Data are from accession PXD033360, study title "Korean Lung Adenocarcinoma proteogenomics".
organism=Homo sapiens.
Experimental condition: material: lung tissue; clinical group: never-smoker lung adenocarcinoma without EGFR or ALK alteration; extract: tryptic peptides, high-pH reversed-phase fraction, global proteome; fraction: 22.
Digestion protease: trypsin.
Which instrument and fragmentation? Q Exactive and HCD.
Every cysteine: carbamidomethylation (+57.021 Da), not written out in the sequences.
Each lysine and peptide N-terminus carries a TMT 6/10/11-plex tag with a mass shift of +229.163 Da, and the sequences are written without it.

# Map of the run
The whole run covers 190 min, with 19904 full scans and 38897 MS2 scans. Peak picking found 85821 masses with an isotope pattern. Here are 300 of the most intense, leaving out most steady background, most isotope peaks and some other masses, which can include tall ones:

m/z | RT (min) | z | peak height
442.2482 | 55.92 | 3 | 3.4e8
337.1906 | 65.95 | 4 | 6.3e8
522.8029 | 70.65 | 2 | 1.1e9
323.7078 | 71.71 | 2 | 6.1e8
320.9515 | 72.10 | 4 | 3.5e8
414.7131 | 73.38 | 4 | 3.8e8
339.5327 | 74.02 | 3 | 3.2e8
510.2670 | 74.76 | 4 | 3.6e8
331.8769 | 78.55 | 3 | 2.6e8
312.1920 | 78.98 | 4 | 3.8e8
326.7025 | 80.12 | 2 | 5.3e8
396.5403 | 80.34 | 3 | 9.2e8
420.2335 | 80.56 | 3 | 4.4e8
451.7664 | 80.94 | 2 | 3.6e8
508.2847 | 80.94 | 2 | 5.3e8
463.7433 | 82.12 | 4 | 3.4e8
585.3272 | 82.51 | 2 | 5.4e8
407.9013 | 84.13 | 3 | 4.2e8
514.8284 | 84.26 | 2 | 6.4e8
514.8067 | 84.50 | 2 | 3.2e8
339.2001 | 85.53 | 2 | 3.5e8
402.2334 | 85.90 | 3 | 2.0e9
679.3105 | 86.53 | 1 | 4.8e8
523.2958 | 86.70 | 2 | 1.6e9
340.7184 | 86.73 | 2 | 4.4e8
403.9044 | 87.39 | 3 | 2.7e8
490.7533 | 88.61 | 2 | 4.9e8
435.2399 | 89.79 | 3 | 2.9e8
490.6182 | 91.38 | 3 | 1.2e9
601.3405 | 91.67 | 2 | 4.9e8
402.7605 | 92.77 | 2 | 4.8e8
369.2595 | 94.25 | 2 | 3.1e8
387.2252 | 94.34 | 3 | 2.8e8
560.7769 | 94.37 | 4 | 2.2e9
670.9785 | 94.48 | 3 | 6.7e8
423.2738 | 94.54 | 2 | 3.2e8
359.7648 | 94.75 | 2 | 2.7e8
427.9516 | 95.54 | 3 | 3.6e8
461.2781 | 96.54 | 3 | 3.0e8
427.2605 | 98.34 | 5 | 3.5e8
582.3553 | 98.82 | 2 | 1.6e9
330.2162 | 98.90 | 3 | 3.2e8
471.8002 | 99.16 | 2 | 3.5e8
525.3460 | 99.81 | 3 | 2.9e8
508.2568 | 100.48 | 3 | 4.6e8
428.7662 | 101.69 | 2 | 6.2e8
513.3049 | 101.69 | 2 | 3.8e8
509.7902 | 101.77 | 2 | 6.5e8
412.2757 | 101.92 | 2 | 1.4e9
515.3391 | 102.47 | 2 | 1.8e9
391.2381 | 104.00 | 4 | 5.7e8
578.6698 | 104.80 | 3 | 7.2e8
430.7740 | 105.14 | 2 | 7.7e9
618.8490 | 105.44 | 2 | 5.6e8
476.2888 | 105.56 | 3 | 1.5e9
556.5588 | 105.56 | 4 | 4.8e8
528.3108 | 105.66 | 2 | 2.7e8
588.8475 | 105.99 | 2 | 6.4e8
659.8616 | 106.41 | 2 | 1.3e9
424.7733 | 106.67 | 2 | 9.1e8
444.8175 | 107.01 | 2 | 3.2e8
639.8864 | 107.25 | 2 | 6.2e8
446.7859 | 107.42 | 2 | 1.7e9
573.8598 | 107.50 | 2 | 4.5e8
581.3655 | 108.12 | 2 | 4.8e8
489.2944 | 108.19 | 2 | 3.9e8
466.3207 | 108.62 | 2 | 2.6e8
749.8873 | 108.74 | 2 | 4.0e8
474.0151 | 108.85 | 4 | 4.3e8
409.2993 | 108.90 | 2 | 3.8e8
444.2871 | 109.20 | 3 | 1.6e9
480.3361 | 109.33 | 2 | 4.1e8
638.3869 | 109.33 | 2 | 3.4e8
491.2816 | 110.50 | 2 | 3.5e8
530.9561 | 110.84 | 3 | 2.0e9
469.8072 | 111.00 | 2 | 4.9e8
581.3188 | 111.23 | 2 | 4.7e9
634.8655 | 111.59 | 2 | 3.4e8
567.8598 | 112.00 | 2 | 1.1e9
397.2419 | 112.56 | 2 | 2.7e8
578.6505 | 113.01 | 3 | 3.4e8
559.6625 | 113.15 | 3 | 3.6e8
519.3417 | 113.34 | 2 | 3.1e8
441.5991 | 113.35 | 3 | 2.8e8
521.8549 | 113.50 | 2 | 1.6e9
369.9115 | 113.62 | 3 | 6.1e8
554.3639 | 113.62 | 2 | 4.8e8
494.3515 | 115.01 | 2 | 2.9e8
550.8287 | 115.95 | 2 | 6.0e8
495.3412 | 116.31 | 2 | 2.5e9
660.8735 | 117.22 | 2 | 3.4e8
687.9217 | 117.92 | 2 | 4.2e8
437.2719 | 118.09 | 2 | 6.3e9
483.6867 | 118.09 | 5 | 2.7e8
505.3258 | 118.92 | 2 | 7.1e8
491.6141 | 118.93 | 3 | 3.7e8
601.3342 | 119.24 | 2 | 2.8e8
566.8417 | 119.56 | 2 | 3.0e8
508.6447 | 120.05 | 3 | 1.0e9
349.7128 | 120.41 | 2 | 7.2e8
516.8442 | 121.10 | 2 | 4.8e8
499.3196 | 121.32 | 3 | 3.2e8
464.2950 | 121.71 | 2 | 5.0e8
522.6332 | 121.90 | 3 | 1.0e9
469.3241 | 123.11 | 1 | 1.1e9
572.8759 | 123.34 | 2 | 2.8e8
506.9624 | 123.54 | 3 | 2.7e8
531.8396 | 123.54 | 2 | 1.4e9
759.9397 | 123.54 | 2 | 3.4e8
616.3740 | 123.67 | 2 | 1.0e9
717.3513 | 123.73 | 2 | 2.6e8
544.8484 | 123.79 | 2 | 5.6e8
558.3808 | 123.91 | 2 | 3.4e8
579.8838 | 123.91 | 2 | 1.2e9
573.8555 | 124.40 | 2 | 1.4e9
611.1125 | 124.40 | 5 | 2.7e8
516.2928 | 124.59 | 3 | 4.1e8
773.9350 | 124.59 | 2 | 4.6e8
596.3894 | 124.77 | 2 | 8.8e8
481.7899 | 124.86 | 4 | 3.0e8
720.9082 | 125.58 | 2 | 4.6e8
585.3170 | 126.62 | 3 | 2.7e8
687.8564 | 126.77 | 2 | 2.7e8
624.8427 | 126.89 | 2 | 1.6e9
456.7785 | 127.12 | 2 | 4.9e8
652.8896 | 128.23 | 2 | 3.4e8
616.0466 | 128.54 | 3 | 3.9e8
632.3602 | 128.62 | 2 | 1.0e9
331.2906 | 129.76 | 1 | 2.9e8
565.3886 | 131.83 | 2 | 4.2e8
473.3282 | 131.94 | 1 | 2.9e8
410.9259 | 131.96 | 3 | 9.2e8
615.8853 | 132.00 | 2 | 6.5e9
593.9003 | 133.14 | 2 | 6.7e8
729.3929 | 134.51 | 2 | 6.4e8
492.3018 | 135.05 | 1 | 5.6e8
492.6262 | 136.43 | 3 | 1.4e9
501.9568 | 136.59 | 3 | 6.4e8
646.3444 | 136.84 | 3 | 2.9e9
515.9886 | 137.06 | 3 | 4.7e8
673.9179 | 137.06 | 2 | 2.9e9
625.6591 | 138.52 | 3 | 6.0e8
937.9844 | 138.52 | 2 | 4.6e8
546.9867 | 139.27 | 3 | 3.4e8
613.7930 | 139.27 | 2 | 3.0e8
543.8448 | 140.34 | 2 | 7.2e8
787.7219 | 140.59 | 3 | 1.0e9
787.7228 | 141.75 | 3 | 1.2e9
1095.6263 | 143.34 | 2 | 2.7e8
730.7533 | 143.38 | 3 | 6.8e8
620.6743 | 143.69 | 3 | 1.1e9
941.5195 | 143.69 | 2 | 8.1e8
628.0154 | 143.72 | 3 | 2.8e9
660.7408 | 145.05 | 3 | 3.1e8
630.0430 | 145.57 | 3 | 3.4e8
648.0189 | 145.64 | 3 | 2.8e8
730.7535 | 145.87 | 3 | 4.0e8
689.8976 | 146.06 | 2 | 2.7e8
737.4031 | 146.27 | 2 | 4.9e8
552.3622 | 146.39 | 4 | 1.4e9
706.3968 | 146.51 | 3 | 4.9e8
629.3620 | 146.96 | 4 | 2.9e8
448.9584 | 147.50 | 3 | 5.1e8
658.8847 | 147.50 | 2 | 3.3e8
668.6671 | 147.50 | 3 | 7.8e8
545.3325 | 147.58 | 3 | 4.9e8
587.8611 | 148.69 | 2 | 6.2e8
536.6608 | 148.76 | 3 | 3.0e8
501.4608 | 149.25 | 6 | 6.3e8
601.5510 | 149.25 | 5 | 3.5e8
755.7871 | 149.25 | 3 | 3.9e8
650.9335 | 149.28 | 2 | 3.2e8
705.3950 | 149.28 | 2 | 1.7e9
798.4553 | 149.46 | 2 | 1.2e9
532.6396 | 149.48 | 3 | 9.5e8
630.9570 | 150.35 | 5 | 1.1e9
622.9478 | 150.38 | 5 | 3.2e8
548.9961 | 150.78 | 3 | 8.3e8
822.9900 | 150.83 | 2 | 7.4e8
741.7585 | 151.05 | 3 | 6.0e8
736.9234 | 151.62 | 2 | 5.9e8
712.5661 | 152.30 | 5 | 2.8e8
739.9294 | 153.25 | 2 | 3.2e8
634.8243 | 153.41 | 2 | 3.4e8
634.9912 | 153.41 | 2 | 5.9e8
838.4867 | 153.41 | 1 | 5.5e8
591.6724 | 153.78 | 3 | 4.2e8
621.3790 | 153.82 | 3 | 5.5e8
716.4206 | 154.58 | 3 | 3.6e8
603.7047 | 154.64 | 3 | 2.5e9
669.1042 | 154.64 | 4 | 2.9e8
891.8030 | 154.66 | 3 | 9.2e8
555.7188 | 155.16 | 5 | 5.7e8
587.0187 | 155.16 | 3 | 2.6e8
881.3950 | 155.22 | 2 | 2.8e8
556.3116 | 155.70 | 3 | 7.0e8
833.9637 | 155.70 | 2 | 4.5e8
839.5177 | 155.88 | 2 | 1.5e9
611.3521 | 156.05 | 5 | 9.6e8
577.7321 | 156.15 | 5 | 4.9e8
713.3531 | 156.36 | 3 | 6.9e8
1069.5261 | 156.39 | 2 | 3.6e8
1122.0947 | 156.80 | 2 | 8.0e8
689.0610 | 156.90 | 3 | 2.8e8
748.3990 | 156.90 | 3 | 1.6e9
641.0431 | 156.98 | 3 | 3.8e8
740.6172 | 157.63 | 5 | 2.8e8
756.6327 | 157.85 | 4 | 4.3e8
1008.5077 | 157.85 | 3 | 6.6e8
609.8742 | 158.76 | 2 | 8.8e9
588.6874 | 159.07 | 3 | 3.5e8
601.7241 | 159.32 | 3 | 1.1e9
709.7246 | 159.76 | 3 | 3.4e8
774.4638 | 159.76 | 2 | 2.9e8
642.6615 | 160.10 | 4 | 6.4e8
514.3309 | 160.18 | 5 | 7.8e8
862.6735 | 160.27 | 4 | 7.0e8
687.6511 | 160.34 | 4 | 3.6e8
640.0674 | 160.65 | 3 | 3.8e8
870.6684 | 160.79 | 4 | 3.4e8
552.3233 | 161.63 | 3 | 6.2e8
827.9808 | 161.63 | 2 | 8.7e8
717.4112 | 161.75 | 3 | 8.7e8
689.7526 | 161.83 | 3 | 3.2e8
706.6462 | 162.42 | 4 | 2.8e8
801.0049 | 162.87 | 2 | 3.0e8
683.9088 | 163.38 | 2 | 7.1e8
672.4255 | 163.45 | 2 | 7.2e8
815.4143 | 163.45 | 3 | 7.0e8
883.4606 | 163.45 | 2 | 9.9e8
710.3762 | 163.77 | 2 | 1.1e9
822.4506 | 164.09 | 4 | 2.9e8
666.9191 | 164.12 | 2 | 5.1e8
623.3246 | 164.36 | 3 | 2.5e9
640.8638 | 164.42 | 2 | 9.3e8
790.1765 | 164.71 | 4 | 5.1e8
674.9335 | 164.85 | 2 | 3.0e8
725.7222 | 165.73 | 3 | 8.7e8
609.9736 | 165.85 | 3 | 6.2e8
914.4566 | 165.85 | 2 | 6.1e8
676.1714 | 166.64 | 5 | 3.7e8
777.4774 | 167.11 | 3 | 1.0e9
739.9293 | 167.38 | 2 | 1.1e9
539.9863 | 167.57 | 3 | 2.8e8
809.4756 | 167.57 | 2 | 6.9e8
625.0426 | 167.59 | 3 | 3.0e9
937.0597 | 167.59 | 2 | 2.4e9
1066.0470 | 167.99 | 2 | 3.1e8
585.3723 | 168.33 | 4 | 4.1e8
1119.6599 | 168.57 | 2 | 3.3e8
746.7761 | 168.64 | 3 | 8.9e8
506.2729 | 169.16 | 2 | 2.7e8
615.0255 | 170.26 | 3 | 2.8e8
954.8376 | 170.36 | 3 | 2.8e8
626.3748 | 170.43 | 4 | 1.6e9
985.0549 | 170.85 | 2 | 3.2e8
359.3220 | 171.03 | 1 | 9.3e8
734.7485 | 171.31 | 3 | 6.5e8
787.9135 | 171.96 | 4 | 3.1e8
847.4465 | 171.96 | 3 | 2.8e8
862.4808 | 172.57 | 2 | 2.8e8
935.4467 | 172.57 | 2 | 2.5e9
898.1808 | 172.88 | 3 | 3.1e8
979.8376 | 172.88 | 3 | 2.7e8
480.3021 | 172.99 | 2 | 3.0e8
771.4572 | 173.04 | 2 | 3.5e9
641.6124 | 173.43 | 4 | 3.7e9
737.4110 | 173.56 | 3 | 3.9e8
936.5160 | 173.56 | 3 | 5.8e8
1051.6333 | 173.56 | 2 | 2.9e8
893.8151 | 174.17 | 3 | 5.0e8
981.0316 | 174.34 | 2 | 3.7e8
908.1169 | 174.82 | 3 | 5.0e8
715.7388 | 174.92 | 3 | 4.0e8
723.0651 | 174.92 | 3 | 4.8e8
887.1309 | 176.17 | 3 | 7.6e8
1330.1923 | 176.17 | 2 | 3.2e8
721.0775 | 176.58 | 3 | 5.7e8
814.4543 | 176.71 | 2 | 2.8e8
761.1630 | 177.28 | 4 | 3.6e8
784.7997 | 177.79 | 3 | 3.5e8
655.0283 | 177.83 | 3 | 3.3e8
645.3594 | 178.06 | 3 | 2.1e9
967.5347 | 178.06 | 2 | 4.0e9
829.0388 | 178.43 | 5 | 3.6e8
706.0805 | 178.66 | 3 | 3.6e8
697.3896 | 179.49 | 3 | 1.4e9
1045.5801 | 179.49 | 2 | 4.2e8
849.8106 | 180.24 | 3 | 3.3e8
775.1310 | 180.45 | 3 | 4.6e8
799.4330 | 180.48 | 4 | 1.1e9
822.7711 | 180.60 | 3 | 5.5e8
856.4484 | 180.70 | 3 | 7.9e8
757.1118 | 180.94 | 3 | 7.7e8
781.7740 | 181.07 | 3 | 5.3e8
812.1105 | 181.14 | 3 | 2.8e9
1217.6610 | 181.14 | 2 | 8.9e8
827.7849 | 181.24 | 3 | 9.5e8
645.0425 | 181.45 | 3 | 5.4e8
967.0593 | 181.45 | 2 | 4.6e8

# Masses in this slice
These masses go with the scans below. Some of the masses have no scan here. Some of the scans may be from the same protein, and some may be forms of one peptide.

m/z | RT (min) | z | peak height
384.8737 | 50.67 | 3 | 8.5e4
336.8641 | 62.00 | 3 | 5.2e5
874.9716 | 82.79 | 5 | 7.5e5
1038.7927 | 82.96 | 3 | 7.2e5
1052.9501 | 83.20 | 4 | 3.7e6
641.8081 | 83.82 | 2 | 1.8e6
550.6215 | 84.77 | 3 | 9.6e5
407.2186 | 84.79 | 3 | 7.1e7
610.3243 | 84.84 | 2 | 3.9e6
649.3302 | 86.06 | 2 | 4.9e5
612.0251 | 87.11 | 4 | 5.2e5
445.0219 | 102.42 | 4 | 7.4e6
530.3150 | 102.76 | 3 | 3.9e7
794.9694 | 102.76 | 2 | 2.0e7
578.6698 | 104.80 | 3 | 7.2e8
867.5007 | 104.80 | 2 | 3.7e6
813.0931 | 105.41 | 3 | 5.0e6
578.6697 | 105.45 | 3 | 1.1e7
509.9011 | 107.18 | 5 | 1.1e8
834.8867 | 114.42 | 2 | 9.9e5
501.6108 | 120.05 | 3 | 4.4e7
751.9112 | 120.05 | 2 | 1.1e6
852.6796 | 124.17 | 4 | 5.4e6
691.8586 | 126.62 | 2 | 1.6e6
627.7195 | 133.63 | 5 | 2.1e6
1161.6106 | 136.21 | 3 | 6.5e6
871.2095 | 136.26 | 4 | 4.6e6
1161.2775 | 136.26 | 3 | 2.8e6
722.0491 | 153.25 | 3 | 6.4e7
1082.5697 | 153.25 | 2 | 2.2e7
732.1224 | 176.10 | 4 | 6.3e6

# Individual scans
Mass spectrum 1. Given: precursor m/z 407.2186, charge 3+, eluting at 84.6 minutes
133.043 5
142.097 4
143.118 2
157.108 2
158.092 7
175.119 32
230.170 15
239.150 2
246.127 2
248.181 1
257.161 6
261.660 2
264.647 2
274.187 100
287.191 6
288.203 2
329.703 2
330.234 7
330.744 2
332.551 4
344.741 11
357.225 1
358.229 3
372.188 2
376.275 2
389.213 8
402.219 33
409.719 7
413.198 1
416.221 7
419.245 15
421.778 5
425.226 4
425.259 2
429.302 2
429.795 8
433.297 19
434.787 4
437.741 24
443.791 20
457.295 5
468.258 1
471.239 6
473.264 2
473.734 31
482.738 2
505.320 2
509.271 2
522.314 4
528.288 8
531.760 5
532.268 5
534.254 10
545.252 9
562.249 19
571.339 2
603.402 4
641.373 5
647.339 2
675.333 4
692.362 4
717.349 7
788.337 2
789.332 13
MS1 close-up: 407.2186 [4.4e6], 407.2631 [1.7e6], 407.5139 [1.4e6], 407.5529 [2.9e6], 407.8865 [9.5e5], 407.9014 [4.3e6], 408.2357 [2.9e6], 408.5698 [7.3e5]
Proposed peptide: GDCLRDVR
ID confidence: very high
From: Mucin-5AC (MUC5AC, P98088)
Annotated peaks:
175.119: y1
274.187: y2
389.213: y3
329.703: y5^2+
409.719: y6^2+
287.191: b1
402.219: b2
562.249: b3
675.333: b4
416.221: b5^2+
473.734: b6^2+
157.108: y1-H2O
158.092: y1-NH3
257.161: y2-NH3
372.188: y3-NH3
528.288: y4-NH3
264.647: y4-NH3^2+
641.373: y5-NH3
534.254: a3
647.339: a4
545.252: internal-DCLR
133.043: immonium C(cam)
230.170: cleaved tag

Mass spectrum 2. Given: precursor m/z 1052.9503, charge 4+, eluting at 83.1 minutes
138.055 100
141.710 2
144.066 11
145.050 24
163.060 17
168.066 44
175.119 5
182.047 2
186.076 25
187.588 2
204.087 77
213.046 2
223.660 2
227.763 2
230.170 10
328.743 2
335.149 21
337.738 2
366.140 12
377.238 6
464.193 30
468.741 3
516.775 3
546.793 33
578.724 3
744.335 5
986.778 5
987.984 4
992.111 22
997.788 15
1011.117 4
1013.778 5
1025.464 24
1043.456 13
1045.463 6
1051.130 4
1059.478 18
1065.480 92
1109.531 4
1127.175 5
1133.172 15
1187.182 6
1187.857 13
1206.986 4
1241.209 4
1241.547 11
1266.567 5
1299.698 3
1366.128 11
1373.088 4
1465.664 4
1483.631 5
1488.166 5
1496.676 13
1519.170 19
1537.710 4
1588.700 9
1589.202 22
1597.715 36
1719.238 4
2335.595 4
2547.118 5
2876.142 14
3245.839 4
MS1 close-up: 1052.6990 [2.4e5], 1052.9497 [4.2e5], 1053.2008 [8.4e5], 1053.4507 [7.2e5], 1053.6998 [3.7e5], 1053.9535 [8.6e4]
Proposed peptide: FAN(+1216.42)NTEGQCGTCTNDRKDECR as its M+1 isotope
ID confidence: high
From: Mucin-5AC (MUC5AC, P98088)
Annotated peaks:
175.119: y1
335.149: y2
464.193: y3
468.741: y5^2+
546.793: y6^2+
1043.456: y15^2+
377.238: b1
138.055: HexNAc fragment oxonium
144.066: HexNAc fragment oxonium
168.066: HexNAc-2H2O oxonium
186.076: HexNAc-H2O oxonium
204.087: HexNAc oxonium
366.140: HexHexNAc oxonium
997.788: Y0^3+
1065.480: Y1^3+
1133.172: Y2^3+
1187.182: Y3^3+
1241.209: Y4^3+
1597.715: Y1^2+
230.170: cleaved tag
1241.547: Y4^3+ isotope

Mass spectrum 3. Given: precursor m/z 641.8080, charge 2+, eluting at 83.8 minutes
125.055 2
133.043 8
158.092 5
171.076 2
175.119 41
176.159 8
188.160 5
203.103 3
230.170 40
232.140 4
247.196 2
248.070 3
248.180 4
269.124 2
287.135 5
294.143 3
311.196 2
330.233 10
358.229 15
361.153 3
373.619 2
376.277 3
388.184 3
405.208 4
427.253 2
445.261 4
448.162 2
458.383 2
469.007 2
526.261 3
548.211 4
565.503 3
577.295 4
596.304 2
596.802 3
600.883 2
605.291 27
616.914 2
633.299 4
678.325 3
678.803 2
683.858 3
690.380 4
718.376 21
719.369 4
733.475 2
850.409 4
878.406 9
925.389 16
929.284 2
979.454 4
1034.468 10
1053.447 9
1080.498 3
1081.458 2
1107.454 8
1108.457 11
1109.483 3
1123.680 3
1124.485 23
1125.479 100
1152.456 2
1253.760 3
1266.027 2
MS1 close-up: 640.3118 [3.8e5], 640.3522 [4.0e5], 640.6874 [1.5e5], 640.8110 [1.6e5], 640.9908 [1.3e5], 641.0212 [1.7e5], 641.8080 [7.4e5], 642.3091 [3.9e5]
Proposed peptide: QSCLCTER
ID confidence: very high
From: Mucin-5AC (MUC5AC, P98088)
Annotated peaks:
175.119: y1
405.208: y3
678.325: y5
925.389: y7
358.229: b1
445.261: b2
605.291: b3
718.376: b4
878.406: b5
979.454: b6
158.092: y1-NH3
287.135: y2-NH3
388.184: y3-NH3
548.211: y4-NH3
427.253: b2-H2O
330.233: a1
577.295: a3
690.380: a4
850.409: a5
633.299: prec-NH3^2+
361.153: internal-SCL
133.043: immonium C(cam)
230.170: cleaved tag

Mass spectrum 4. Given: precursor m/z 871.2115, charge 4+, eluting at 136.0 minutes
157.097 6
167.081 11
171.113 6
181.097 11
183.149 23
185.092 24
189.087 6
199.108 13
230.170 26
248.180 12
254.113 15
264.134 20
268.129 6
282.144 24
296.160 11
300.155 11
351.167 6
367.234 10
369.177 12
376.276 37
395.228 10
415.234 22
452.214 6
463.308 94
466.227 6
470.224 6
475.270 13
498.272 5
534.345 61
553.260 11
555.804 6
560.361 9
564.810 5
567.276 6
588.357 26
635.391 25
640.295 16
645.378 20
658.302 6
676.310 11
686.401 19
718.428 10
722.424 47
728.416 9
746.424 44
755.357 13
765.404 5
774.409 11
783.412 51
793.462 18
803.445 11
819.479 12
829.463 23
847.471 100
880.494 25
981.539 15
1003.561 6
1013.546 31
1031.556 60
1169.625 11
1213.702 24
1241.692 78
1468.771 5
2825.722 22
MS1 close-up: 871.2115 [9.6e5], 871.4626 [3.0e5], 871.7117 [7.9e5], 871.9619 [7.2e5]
Proposed peptide: TSGLGTTPSPIPTTSTTSPPTTSTTSASTASK
ID confidence: very high
From: Mucin-5AC (MUC5AC, P98088)
Annotated peaks:
376.276: y1
463.308: y2
534.345: y3
635.391: y4
722.424: y5
793.462: y6
880.494: y7
981.539: y8
1169.625: y10
1468.771: y13
783.412: y14^2+
475.270: b3
588.357: b4
645.378: b5
746.424: b6
847.471: b7
1031.556: b9
1241.692: b11
774.409: y14-H2O^2+
728.416: b6-H2O
829.463: b7-H2O
1013.546: b9-H2O
560.361: a4
718.428: a6
819.479: a7
1003.561: a9
1213.702: a11
157.097: internal-PS-CO
167.081: internal-PS-H2O
171.113: internal-GL
181.097: internal-TP-H2O
185.092: internal-PS
189.087: internal-TS
199.108: internal-TP
264.134: internal-PSP-H2O
282.144: internal-PSP
296.160: internal-PPT
300.155: internal-TTP
395.228: internal-PSPI
230.170: cleaved tag

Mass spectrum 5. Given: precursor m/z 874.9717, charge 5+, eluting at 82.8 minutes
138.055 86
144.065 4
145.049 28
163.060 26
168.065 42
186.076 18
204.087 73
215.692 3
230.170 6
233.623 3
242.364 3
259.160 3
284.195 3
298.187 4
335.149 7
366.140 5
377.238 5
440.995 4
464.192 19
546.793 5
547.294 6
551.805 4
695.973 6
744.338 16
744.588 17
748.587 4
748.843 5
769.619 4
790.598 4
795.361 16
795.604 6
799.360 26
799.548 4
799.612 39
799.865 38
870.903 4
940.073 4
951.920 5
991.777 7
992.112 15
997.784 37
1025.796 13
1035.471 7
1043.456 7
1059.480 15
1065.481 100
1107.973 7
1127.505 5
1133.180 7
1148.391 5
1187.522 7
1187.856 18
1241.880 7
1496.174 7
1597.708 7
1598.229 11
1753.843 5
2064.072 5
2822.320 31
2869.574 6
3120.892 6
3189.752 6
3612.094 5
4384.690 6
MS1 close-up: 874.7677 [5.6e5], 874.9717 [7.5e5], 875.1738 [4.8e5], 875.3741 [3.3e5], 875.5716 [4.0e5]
Proposed peptide: FAN(+1378.48)NTEGQCGTCTNDRKDECR as its M+1 isotope
ID confidence: high
From: Mucin-5AC (MUC5AC, P98088)
Annotated peaks:
335.149: y2
464.192: y3
546.793: y6^2+
870.903: y12^2+
1043.456: y15^2+
695.973: y15^3+
1107.973: y16^2+
377.238: b1
138.055: HexNAc fragment oxonium
144.065: HexNAc fragment oxonium
168.065: HexNAc-2H2O oxonium
186.076: HexNAc-H2O oxonium
204.087: HexNAc oxonium
366.140: HexHexNAc oxonium
748.587: Y0^4+
799.360: Y1^4+
997.784: Y0^3+
1065.481: Y1^3+
1133.180: Y2^3+
1496.174: Y0^2+
1597.708: Y1^2+
230.170: cleaved tag
547.294: y6^2+ isotope
748.843: Y0^4+ isotope
799.612: Y1^4+ isotope
799.865: Y1^4+ 2nd isotope

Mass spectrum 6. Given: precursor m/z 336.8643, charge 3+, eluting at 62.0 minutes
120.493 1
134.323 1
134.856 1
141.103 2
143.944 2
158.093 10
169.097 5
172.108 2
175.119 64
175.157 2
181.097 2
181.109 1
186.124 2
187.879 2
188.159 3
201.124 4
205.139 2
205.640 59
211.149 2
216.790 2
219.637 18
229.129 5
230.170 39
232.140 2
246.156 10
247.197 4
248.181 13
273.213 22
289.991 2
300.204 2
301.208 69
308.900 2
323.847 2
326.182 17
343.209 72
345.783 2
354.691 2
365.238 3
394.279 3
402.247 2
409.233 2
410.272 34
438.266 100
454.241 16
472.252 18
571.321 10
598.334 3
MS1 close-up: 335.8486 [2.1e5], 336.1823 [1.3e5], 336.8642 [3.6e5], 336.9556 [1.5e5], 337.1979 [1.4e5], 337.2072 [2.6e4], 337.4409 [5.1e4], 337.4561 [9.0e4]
Proposed peptide: AHVEPAR
ID confidence: very high
From: Mucin-5AC (MUC5AC, P98088)
Annotated peaks:
175.119: y1
246.156: y2
343.209: y3
172.108: y3^2+
472.252: y4
571.321: y5
354.691: y6^2+
301.208: b1
438.266: b2
219.637: b2^2+
158.093: y1-NH3
229.129: y2-NH3
326.182: y3-NH3
454.241: y4-H2O
273.213: a1
410.272: a2
141.103: internal-PA-CO
169.097: internal-PA
230.170: cleaved tag

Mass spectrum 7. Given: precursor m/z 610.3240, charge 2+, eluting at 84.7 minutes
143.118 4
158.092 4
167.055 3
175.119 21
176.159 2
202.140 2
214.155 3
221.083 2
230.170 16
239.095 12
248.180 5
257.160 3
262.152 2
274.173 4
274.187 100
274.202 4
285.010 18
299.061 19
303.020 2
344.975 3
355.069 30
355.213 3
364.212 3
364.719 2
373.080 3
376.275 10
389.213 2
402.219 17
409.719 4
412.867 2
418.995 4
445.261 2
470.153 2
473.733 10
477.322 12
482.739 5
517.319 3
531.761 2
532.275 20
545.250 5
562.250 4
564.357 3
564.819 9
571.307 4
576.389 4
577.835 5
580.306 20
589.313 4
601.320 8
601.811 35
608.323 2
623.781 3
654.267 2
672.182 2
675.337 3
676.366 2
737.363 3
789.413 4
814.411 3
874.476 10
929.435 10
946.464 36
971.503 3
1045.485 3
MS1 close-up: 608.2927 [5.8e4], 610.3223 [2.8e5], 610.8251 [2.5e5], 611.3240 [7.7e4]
The same neutral mass as scan 1, in a different charge state and at about the same time. Shared peaks include that scan's b2, b3, b4, b6^2+, y1, y2, y3 and y6^2+.
Proposed peptide: GDCLRDVR
ID confidence: high
From: Mucin-5AC (MUC5AC, P98088)
Annotated peaks:
175.119: y1
274.187: y2
389.213: y3
409.719: y6^2+
402.219: b2
562.250: b3
675.337: b4
946.464: b6
473.733: b6^2+
158.092: y1-NH3
257.160: y2-NH3
814.411: b5-NH3
929.435: b6-NH3
601.320: prec-H2O^2+
601.811: prec-NH3^2+
545.250: internal-DCLR
230.170: cleaved tag

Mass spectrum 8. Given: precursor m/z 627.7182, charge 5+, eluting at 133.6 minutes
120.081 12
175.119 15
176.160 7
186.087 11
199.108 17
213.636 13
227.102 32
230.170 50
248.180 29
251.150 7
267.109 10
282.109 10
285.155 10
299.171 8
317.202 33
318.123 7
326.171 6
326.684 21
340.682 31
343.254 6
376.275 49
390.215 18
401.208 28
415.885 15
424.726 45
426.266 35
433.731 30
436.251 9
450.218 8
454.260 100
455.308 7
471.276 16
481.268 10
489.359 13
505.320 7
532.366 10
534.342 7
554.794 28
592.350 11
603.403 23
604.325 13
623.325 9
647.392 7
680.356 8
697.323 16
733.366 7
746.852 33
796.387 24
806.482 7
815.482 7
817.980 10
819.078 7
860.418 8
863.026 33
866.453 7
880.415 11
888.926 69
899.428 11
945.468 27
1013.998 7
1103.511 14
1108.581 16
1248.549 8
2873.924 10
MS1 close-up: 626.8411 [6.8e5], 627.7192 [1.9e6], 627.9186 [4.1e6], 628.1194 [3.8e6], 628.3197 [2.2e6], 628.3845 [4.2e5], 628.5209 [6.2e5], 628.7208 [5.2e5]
Proposed peptide: SHPEVSIEHLGQVVQCSREEGLVCR
ID confidence: very high
From: Mucin-5AC (MUC5AC, P98088)
Annotated peaks:
175.119: y1
604.325: y5
733.366: y6
697.323: y11^2+
746.852: y12^2+
796.387: y13^2+
860.418: y14^2+
888.926: y15^2+
945.468: y16^2+
1013.998: y17^2+
819.078: y21^3+
317.202: b1
454.260: b2
680.356: b4
340.682: b4^2+
390.215: b5^2+
866.453: b6
433.731: b6^2+
1108.581: b8
554.794: b8^2+
623.325: b9^2+
415.885: b9^3+
318.123: y2-NH3
1248.549: y10-NH3
880.415: y15-NH3^2+
436.251: b2-H2O
424.726: b6-H2O^2+
481.268: b7-H2O^2+
426.266: a2
186.087: internal-GQ
199.108: internal-PE-CO
227.102: internal-PE
251.150: internal-HL
267.109: internal-EH
285.155: internal-GQV
299.171: internal-LGQ
326.171: internal-PEV
230.170: cleaved tag

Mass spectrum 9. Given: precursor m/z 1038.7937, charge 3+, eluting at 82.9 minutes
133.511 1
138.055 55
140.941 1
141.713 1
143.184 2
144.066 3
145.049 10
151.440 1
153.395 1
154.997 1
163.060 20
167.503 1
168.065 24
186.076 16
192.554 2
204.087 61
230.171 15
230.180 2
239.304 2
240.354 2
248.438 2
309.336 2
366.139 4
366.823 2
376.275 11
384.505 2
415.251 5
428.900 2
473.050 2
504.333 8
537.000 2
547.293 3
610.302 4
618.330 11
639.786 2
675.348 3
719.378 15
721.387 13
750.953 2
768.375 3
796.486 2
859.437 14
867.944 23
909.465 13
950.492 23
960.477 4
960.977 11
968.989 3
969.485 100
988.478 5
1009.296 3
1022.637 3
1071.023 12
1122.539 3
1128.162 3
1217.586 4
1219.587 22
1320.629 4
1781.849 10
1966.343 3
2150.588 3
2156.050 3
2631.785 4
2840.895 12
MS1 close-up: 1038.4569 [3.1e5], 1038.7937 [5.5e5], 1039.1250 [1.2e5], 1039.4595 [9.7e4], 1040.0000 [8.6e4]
Proposed peptide: N(+1378.48)ATPGDTGAGCQK as its M+1 isotope
ID confidence: high
From: Mucin-5AC (MUC5AC, P98088)
Annotated peaks:
376.275: y1
504.333: y2
721.387: y4
950.492: y7
1122.539: y9
1219.587: y10
610.302: y10^2+
1320.629: y11
415.251: b2
768.375: b6-NH3
138.055: HexNAc fragment oxonium
144.066: HexNAc fragment oxonium
168.065: HexNAc-2H2O oxonium
186.076: HexNAc-H2O oxonium
204.087: HexNAc oxonium
366.139: HexHexNAc oxonium
867.944: Y0^2+
969.485: Y1^2+
1071.023: Y2^2+
230.171: cleaved tag

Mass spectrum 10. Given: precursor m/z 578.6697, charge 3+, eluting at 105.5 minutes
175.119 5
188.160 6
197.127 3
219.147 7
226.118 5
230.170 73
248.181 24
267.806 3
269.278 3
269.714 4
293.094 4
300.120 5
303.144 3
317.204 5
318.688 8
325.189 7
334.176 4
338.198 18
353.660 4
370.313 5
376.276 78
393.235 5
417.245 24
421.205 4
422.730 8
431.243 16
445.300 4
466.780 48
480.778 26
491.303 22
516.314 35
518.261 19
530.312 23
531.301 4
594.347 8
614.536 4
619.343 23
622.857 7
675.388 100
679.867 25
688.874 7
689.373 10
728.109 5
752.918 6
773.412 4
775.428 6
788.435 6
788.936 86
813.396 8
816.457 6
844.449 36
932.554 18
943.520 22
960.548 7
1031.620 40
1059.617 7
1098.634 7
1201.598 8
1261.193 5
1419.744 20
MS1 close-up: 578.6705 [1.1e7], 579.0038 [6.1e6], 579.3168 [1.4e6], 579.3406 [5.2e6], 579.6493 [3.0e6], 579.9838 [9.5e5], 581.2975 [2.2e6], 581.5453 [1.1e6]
Proposed peptide: SYRPGAVVPSDK
ID confidence: very high
From: Mucin-5AC (MUC5AC, P98088)
Annotated peaks:
376.276: y1
491.303: y2
675.388: y4
338.198: y4^2+
1098.634: y9
317.204: b1
318.688: b3^2+
431.243: b6^2+
960.548: b7
480.778: b7^2+
1059.617: b8
530.312: b8^2+
679.867: b11^2+
619.343: b3-NH3
773.412: b5-NH3
844.449: b6-NH3
422.730: b6-NH3^2+
943.520: b7-NH3
932.554: a7
1031.620: a8
197.127: internal-VP
226.118: internal-PGA
300.120: internal-PSD
325.189: internal-PGAV
230.170: cleaved tag

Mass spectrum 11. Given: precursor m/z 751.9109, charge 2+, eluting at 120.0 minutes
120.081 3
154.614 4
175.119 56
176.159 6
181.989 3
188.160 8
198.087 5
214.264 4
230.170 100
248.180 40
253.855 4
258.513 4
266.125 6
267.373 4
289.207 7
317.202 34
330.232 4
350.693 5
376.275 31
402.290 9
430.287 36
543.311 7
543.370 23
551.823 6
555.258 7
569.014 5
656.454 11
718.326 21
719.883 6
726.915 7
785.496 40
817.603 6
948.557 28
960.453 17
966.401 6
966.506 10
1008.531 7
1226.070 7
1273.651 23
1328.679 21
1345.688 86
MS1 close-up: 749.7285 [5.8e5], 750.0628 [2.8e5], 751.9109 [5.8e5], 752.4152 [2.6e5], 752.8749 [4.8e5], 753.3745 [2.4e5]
Proposed peptide: SIILEYHQDR
ID confidence: very high
From: Mucin-5AC (MUC5AC, P98088)
Annotated peaks:
175.119: y1
555.258: y4
718.326: y5
960.453: y7
317.202: b1
430.287: b2
543.370: b3
656.454: b4
785.496: b5
948.557: b6
543.311: b7^2+
289.207: a1
402.290: a2
266.125: internal-HQ
230.170: cleaved tag

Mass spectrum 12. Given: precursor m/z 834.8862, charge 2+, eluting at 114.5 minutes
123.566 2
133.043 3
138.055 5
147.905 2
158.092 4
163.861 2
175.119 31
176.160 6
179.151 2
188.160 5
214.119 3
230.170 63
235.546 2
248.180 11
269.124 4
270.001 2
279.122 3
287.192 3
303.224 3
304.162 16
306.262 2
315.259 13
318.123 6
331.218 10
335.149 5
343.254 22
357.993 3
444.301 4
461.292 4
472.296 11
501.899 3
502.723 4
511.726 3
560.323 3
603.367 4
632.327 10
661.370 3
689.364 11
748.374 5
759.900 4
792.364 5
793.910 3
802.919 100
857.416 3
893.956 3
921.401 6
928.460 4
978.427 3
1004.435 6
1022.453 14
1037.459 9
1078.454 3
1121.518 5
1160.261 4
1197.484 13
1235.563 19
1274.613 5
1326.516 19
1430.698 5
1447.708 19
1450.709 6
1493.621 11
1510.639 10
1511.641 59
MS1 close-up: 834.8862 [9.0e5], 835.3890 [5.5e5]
Proposed peptide: IQ(+0.98)CCETVNVCR
ID confidence: very high
From: Mucin-5AC (MUC5AC, P98088)
Annotated peaks:
175.119: y1
335.149: y2
748.374: y6
1037.459: y8
1197.484: y9
1326.516: y10
343.254: b1
472.296: b2
632.327: b3
792.364: b4
921.401: b5
1022.453: b6
1121.518: b7
1235.563: b8
158.092: y1-NH3
318.123: y2-NH3
1004.435: b6-H2O
315.259: a1
444.301: a2
133.043: immonium C(cam)
230.170: cleaved tag

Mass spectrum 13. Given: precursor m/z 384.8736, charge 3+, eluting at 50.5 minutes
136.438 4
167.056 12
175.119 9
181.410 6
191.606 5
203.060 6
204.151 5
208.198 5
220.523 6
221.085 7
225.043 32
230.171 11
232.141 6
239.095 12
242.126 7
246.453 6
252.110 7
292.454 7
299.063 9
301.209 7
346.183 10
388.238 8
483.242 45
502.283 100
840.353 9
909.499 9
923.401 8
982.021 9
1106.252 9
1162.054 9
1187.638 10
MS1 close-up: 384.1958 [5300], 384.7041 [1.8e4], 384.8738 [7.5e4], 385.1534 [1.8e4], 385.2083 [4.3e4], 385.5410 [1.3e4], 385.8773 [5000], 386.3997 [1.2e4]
Proposed peptide: ASNPAHNGR
ID confidence: very high
From: Mucin-5AC (MUC5AC, P98088)
Annotated peaks:
175.119: y1
232.141: y2
346.183: y3
483.242: y4
242.126: y4^2+
301.209: b1
388.238: b2
502.283: b3
252.110: internal-HN
230.171: cleaved tag

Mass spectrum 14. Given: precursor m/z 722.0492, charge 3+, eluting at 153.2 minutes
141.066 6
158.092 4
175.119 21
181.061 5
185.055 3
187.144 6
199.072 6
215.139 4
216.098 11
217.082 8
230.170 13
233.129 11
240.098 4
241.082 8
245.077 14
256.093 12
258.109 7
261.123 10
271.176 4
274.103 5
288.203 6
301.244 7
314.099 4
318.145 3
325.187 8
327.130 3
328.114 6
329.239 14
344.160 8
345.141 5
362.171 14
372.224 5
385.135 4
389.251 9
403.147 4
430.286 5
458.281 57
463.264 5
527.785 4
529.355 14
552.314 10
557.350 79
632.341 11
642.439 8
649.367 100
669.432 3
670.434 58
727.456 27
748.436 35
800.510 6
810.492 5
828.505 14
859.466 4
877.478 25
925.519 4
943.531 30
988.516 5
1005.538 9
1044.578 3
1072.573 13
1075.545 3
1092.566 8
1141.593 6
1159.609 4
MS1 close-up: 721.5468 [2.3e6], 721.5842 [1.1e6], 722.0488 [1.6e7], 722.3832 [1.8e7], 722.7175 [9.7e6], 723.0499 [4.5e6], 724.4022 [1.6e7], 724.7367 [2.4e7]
Proposed peptide: VEVIGTDESQEVPYTIR
ID confidence: very high
From: Mucin-5AC (MUC5AC, P98088)
Annotated peaks:
175.119: y1
288.203: y2
389.251: y3
552.314: y4
649.367: y5
325.187: y5^2+
748.436: y6
877.478: y7
1005.538: y8
1092.566: y9
329.239: b1
458.281: b2
557.350: b3
670.434: b4
727.456: b5
828.505: b6
943.531: b7
1072.573: b8
1159.609: b9
158.092: y1-NH3
271.176: y2-NH3
372.224: y3-NH3
632.341: y5-NH3
859.466: y7-H2O
988.516: y8-NH3
1075.545: y9-NH3
810.492: b6-H2O
925.519: b7-H2O
1141.593: b9-H2O
301.244: a1
430.286: a2
529.355: a3
642.439: a4
800.510: a6
1044.578: a8
187.144: internal-TI-CO
199.072: internal-TD-H2O
215.139: internal-TI
216.098: internal-SQ
217.082: internal-TD
233.129: internal-PY-CO
240.098: internal-QE-H2O
245.077: internal-DE
256.093: internal-GTD-H2O
258.109: internal-QE
261.123: internal-PY
274.103: internal-GTD
327.130: internal-ESQ-H2O
344.160: internal-PYT-H2O
345.141: internal-ESQ
362.171: internal-PYT
403.147: internal-GTDE
230.170: cleaved tag

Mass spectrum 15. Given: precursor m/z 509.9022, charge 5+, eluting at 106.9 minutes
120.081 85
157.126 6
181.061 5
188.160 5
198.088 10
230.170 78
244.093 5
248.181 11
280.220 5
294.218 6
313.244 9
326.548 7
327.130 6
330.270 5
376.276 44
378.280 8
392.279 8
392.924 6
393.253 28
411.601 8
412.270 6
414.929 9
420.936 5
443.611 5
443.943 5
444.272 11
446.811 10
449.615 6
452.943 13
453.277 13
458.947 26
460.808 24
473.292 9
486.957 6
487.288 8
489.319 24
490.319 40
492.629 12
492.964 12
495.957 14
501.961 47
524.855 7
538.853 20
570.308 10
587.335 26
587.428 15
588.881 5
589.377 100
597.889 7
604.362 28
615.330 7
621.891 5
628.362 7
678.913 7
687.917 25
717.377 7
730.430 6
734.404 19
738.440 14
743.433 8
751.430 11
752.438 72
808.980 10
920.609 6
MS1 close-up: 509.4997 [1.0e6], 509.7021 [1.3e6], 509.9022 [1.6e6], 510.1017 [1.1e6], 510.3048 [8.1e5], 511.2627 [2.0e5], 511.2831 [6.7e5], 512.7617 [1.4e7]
Proposed peptide: KPVHGVM(+15.99)TNEIIFNNK as its M+1 isotope
ID confidence: high
From: Mucin-5AC (MUC5AC, P98088)
Annotated peaks:
376.276: y1
490.319: y2
604.362: y3
751.430: y4
587.428: b1
294.218: b1^2+
392.279: b3^2+
920.609: b4
460.808: b4^2+
489.319: b5^2+
326.548: b5^3+
538.853: b6^2+
473.292: y2-NH3
587.335: y3-NH3
734.404: y4-NH3
120.081: immonium F
230.170: cleaved tag
752.438: y4 isotope

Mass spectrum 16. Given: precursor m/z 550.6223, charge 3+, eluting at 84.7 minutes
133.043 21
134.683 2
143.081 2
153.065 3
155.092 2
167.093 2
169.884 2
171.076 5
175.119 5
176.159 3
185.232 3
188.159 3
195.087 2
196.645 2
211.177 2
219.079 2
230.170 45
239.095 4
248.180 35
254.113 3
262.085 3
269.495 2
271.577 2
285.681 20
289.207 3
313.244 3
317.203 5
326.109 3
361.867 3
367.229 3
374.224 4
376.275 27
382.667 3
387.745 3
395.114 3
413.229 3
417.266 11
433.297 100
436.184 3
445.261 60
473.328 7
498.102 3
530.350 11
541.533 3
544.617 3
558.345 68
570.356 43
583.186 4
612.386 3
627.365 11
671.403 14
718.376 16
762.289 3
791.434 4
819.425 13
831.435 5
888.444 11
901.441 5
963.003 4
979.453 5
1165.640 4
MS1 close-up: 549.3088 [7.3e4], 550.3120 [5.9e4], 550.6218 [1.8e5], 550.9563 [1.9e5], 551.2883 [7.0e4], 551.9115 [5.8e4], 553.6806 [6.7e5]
Proposed peptide: SGAICTCTHGK
ID confidence: very high
From: Mucin-5AC (MUC5AC, P98088)
Annotated peaks:
376.275: y1
433.297: y2
570.356: y3
285.681: y3^2+
671.403: y4
831.435: y5
317.203: b1
374.224: b2
445.261: b3
558.345: b4
718.376: b5
819.425: b6
979.453: b7
289.207: a1
417.266: a3
530.350: a4
544.617: prec-H2O^3+
167.093: internal-HG-CO
195.087: internal-HG
262.085: internal-CT
133.043: immonium C(cam)
230.170: cleaved tag

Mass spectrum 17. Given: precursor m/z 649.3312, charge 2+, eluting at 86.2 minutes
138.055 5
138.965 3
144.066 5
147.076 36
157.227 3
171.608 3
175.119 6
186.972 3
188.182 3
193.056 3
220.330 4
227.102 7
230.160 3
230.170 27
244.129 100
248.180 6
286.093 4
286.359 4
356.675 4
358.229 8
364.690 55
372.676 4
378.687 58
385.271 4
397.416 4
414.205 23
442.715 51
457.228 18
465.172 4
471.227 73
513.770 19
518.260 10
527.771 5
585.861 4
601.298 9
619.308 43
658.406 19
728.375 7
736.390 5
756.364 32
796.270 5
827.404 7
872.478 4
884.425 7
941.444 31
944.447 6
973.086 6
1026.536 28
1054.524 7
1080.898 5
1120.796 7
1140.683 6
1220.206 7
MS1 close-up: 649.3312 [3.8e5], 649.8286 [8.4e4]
Proposed peptide: QCTHAGGLPQ
ID confidence: very high
From: Mucin-5AC (MUC5AC, P98088)
Annotated peaks:
147.076: y1
244.129: y2
358.229: b1
518.260: b2
619.308: b3
756.364: b4
827.404: b5
414.205: b5^2+
884.425: b6
442.715: b6^2+
941.444: b7
471.227: b7^2+
1054.524: b8
527.771: b8^2+
227.102: y2-NH3
601.298: b3-H2O
728.375: a4
1026.536: a8
230.170: cleaved tag

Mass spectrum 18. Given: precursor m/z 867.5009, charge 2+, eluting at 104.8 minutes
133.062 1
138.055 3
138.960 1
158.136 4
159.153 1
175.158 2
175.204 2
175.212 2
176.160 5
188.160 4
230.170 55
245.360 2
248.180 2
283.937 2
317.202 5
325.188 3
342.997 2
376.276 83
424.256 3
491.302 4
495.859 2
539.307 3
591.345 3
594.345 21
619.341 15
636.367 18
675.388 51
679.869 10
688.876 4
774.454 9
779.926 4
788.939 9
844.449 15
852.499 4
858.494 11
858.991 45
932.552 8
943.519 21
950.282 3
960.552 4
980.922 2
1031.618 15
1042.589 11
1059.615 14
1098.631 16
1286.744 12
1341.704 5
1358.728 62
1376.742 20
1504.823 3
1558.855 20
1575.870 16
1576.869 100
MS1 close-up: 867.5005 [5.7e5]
Same neutral mass as scan 10, in a different charge state. The peaks in common include scan 10's b1, b7, b8, b11^2+, y1, y2, y4 and y9.
Proposed peptide: SYRPGAVVPSDK
ID confidence: very high
From: Mucin-5AC (MUC5AC, P98088)
Annotated peaks:
376.276: y1
491.302: y2
675.388: y4
774.454: y5
1098.631: y9
317.202: b1
636.367: b3
960.552: b7
1059.615: b8
1358.728: b11
679.869: b11^2+
619.341: b3-NH3
844.449: b6-NH3
943.519: b7-NH3
1042.589: b8-NH3
1341.704: b11-NH3
932.552: a7
1031.618: a8
858.494: prec-H2O^2+
858.991: prec-NH3^2+
325.188: internal-PGAV
424.256: internal-PGAVV
230.170: cleaved tag

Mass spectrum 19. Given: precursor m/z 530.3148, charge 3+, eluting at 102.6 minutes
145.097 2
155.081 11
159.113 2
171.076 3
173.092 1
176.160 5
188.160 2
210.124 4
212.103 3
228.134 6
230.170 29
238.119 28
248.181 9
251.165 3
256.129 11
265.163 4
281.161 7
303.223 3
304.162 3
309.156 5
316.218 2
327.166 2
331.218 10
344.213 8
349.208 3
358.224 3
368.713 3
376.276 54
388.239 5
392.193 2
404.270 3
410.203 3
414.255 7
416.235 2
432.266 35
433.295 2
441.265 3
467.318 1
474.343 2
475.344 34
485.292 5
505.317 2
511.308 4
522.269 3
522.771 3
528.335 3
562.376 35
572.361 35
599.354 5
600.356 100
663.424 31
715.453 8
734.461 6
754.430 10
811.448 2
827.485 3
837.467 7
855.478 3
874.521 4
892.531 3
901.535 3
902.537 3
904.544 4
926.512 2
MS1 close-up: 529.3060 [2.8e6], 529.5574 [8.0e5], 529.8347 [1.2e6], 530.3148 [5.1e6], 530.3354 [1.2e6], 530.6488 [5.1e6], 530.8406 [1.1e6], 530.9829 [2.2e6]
Proposed peptide: TTPAPGTATSVK
ID confidence: very high
From: Mucin-5AC (MUC5AC, P98088)
Annotated peaks:
376.276: y1
475.344: y2
562.376: y3
663.424: y4
734.461: y5
892.531: y7
331.218: b1
432.266: b2
600.356: b4
754.430: b6
855.478: b7
926.512: b8
874.521: y7-H2O
414.255: b2-H2O
511.308: b3-H2O
837.467: b7-H2O
303.223: a1
404.270: a2
572.361: a4
827.485: a7
145.097: internal-TA-CO
155.081: internal-PG
173.092: internal-TA
238.119: internal-PGT-H2O
256.129: internal-PGT
327.166: internal-APGT
230.170: cleaved tag

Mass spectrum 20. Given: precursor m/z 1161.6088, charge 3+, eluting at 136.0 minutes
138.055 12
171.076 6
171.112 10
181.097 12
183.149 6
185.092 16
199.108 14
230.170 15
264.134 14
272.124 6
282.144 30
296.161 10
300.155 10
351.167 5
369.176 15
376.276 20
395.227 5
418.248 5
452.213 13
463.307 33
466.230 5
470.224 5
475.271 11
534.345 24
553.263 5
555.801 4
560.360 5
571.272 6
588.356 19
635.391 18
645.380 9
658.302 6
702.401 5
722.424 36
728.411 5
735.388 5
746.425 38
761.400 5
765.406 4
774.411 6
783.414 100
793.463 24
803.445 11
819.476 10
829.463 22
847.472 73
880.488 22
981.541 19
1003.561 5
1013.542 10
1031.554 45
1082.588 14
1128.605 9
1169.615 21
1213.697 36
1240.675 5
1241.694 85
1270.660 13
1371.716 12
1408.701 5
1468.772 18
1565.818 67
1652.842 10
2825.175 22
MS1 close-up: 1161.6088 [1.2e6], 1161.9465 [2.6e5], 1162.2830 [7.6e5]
Proposed peptide: TSGLGTTPSPIPTTSTTSPPTTSTTSASTASK as its M+1 isotope
ID confidence: very high
From: Mucin-5AC (MUC5AC, P98088)
Annotated peaks:
376.276: y1
463.307: y2
534.345: y3
635.391: y4
722.424: y5
793.463: y6
880.488: y7
981.541: y8
1082.588: y9
1169.615: y10
1270.660: y11
1371.716: y12
1468.772: y13
1565.818: y14
783.414: y14^2+
1652.842: y15
418.248: b2
475.271: b3
588.356: b4
645.380: b5
746.425: b6
847.472: b7
1031.554: b9
1128.605: b10
1241.694: b11
774.411: y14-H2O^2+
728.411: b6-H2O
829.463: b7-H2O
1013.542: b9-H2O
560.360: a4
819.476: a7
1003.561: a9
1213.697: a11
171.112: internal-GL
181.097: internal-TP-H2O
185.092: internal-PS
199.108: internal-TP
264.134: internal-PSP-H2O
282.144: internal-PSP
296.161: internal-PPT
300.155: internal-TTP
395.227: internal-PSPI
230.170: cleaved tag

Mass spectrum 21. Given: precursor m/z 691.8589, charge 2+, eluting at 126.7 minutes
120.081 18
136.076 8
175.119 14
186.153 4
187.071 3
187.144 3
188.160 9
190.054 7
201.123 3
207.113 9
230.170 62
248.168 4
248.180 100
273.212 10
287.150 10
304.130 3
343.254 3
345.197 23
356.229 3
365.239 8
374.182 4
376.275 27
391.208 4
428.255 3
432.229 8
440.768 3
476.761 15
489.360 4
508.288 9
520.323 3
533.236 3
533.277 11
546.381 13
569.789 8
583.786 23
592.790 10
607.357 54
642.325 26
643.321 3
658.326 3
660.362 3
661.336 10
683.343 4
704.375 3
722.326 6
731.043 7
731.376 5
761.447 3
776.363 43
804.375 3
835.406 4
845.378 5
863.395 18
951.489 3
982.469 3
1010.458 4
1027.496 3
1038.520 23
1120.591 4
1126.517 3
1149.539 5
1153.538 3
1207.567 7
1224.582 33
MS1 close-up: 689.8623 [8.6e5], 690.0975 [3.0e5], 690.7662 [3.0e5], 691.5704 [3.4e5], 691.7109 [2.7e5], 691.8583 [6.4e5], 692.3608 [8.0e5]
Proposed peptide: DSTQDSFRVV
ID confidence: very high
From: Mucin-5AC (MUC5AC, P98088)
Annotated peaks:
520.323: y4
607.357: y5
951.489: y8
1038.520: y9
345.197: b1
432.229: b2
533.277: b3
661.336: b4
776.363: b5
863.395: b6
1010.458: b7
583.786: b8^2+
356.229: y3-NH3
704.375: y6-H2O
643.321: b4-H2O
845.378: b6-H2O
1149.539: b8-NH3
982.469: a7
683.343: prec-NH3^2+
391.208: internal-SFR
120.081: immonium F
230.170: cleaved tag

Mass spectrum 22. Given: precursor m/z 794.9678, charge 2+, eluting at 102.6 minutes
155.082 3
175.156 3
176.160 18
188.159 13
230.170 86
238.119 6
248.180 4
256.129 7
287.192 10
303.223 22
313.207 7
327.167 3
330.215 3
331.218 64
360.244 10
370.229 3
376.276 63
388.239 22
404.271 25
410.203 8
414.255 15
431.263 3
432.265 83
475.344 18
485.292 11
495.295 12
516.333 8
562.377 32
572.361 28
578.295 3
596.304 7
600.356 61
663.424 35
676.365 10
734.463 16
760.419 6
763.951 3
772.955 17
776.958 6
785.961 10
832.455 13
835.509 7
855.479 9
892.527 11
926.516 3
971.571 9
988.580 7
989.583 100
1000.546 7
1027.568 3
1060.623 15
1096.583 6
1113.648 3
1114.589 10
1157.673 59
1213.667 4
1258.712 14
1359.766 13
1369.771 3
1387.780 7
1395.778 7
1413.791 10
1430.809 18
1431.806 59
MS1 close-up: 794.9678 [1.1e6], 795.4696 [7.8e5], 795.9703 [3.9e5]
Same neutral mass as scan 19, at another charge and at about the same time. Shared peaks include that scan's b7, b8, y1, y2, y3, y4, y5 and y7.
Proposed peptide: TTPAPGTATSVK
ID confidence: very high
From: Mucin-5AC (MUC5AC, P98088)
Annotated peaks:
376.276: y1
475.344: y2
562.377: y3
663.424: y4
734.463: y5
835.509: y6
892.527: y7
989.583: y8
495.295: y8^2+
1060.623: y9
1157.673: y10
1258.712: y11
331.218: b1
432.265: b2
600.356: b4
855.479: b7
926.516: b8
1027.568: b9
1114.589: b10
1213.667: b11
971.571: y8-H2O
414.255: b2-H2O
1096.583: b10-H2O
303.223: a1
404.271: a2
572.361: a4
785.961: prec-H2O^2+
155.082: internal-PG
238.119: internal-PGT-H2O
256.129: internal-PGT
327.167: internal-APGT
230.170: cleaved tag

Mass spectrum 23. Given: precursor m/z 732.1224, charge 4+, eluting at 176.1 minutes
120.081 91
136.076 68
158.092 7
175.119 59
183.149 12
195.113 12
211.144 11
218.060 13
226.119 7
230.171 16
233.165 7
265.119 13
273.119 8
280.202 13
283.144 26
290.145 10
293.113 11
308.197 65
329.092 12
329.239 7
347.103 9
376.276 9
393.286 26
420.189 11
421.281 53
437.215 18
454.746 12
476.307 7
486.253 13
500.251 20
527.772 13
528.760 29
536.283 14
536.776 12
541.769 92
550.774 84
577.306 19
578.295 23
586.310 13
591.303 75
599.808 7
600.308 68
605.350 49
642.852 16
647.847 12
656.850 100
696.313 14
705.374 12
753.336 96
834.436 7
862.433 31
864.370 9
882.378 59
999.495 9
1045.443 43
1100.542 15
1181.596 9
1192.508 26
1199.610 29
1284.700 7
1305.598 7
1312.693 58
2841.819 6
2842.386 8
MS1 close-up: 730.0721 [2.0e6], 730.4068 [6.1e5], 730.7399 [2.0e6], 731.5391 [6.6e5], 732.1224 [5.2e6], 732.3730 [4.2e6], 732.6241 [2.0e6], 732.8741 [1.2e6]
Proposed peptide: VFEPCHTVIPPLLFYEGCVFDR as its M+1 isotope
ID confidence: very high
From: Mucin-5AC (MUC5AC, P98088)
Annotated peaks:
175.119: y1
290.145: y2
437.215: y3
536.283: y4
696.313: y5
753.336: y6
882.378: y7
1045.443: y8
1192.508: y9
1305.598: y10
329.239: b1
476.307: b2
605.350: b3
862.433: b5
999.495: b6
500.251: b6^2+
1100.542: b7
550.774: b7^2+
1199.610: b8
600.308: b8^2+
1312.693: b9
656.850: b9^2+
705.374: b10^2+
158.092: y1-NH3
273.119: y2-NH3
420.189: y3-NH3
864.370: y7-H2O
541.769: b7-H2O^2+
1181.596: b8-H2O
591.303: b8-H2O^2+
647.847: b9-H2O^2+
834.436: a5
1284.700: a9
183.149: internal-IP-CO
195.113: internal-PP
211.144: internal-IP
218.060: internal-GC
265.119: internal-YE-CO
293.113: internal-YE
308.197: internal-IPP
329.092: internal-EGC-H2O
347.103: internal-EGC
421.281: internal-IPPL
120.081: immonium F
136.076: immonium Y
230.171: cleaved tag

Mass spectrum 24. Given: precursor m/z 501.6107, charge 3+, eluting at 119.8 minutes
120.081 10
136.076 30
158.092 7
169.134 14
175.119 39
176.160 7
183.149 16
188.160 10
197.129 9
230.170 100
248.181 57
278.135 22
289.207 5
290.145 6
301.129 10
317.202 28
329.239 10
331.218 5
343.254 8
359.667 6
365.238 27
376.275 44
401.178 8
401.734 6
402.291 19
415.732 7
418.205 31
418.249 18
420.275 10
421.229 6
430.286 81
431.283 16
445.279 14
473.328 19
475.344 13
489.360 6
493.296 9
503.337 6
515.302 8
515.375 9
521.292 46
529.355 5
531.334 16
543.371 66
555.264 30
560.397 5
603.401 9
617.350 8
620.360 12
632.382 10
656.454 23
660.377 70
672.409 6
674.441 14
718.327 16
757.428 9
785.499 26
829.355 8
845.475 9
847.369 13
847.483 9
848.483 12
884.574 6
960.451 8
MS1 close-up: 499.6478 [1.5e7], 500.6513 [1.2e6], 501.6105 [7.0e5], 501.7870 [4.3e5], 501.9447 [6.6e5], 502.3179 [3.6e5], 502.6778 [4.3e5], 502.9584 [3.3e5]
Same neutral mass as scan 11, in a different charge state and at about the same time. Recurring here: scan 11's b2, b3, b4, b5, y1, y4, y5 and y7.
Proposed peptide: SIILEYHQDR
ID confidence: very high
From: Mucin-5AC (MUC5AC, P98088)
Annotated peaks:
175.119: y1
290.145: y2
418.205: y3
555.264: y4
278.135: y4^2+
718.327: y5
359.667: y5^2+
847.369: y6
960.451: y7
317.202: b1
430.286: b2
543.371: b3
656.454: b4
785.499: b5
158.092: y1-NH3
401.178: y3-NH3
829.355: y6-H2O
289.207: a1
402.291: a2
515.375: a3
301.129: internal-YH
136.076: immonium Y
230.170: cleaved tag

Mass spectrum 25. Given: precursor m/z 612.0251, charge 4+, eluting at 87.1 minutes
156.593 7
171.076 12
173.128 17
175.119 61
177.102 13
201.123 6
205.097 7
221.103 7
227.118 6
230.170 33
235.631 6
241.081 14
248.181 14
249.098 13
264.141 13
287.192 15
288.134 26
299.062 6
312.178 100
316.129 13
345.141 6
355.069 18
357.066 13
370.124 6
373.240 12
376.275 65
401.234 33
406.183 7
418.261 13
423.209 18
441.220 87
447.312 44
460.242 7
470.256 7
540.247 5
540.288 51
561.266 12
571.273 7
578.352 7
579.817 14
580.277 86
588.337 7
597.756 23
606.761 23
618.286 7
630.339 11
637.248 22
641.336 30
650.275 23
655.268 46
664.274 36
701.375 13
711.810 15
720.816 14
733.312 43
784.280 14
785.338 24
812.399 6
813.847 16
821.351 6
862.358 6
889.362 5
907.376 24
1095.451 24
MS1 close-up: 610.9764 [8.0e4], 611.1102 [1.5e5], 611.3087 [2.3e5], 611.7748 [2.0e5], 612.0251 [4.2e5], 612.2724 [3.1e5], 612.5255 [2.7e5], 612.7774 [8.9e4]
Proposed peptide: GNCGDSSSM(+15.99)YSLEGNTVEHR
ID confidence: high
From: Mucin-5AC (MUC5AC, P98088)
Annotated peaks:
175.119: y1
312.178: y2
156.593: y2^2+
441.220: y3
540.288: y4
641.336: y5
812.399: y7
287.192: b1
401.234: b2
561.266: b3
618.286: b4
733.312: b5
907.376: b7
423.209: y3-H2O
889.362: b7-H2O
373.240: a2
230.170: cleaved tag

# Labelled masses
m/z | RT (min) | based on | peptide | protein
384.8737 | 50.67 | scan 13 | ASNPAHNGR | MUC5AC
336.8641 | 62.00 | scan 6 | AHVEPAR | MUC5AC
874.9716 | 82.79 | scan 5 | FAN(+1378.48)NTEGQCGTCTNDRKDECR as its M+1 isotope | MUC5AC
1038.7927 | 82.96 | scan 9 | N(+1378.48)ATPGDTGAGCQK as its M+1 isotope | MUC5AC
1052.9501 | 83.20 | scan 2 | FAN(+1216.42)NTEGQCGTCTNDRKDECR as its M+1 isotope | MUC5AC
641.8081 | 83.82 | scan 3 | QSCLCTER | MUC5AC
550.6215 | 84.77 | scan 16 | SGAICTCTHGK | MUC5AC
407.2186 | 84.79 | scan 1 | GDCLRDVR | MUC5AC
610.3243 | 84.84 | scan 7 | GDCLRDVR | MUC5AC
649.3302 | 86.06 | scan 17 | QCTHAGGLPQ | MUC5AC
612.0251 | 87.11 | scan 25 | GNCGDSSSM(+15.99)YSLEGNTVEHR | MUC5AC
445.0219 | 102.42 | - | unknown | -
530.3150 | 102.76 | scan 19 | TTPAPGTATSVK | MUC5AC
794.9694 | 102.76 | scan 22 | TTPAPGTATSVK | MUC5AC
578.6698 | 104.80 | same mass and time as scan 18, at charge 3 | SYRPGAVVPSDK | MUC5AC
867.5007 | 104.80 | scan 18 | SYRPGAVVPSDK | MUC5AC
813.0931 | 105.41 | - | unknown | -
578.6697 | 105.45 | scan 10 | SYRPGAVVPSDK | MUC5AC
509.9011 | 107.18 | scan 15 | KPVHGVM(+15.99)TNEIIFNNK as its M+1 isotope | MUC5AC
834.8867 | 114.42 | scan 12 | IQ(+0.98)CCETVNVCR | MUC5AC
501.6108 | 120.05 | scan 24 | SIILEYHQDR | MUC5AC
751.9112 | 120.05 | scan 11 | SIILEYHQDR | MUC5AC
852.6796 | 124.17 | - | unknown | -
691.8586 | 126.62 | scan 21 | DSTQDSFRVV | MUC5AC
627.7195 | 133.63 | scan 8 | SHPEVSIEHLGQVVQCSREEGLVCR | MUC5AC
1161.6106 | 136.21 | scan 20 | TSGLGTTPSPIPTTSTTSPPTTSTTSASTASK as its M+1 isotope | MUC5AC
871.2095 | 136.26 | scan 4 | TSGLGTTPSPIPTTSTTSPPTTSTTSASTASK | MUC5AC
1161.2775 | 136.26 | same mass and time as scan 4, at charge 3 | TSGLGTTPSPIPTTSTTSPPTTSTTSASTASK | MUC5AC
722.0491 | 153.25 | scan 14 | VEVIGTDESQEVPYTIR | MUC5AC
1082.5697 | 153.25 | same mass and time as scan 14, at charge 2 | VEVIGTDESQEVPYTIR | MUC5AC
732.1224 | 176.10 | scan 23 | VFEPCHTVIPPLLFYEGCVFDR as its M+1 isotope | MUC5AC

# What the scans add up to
- Scans 1, 2, 3, 4, 5, 6, 7, 8, 9, 10, 11, 12, 13, 14, 15, 16, 17, 18, 19, 20, 21, 22, 23, 24 and 25: 19 peptides of Mucin-5AC (MUC5AC, P98088). These scans cover residues 71-79, 317-326, 779-789, 813-825, 938-947, 980-996, 1108-1114, 1194-1201, 1243-1254, 1257-1264, 1523-1534, 1668-1678, 1796-1820, 3117-3148, 4978-4987, 4993-5008, 5055-5075, 5154-5175 and 5559-5578 of its 5654 residues.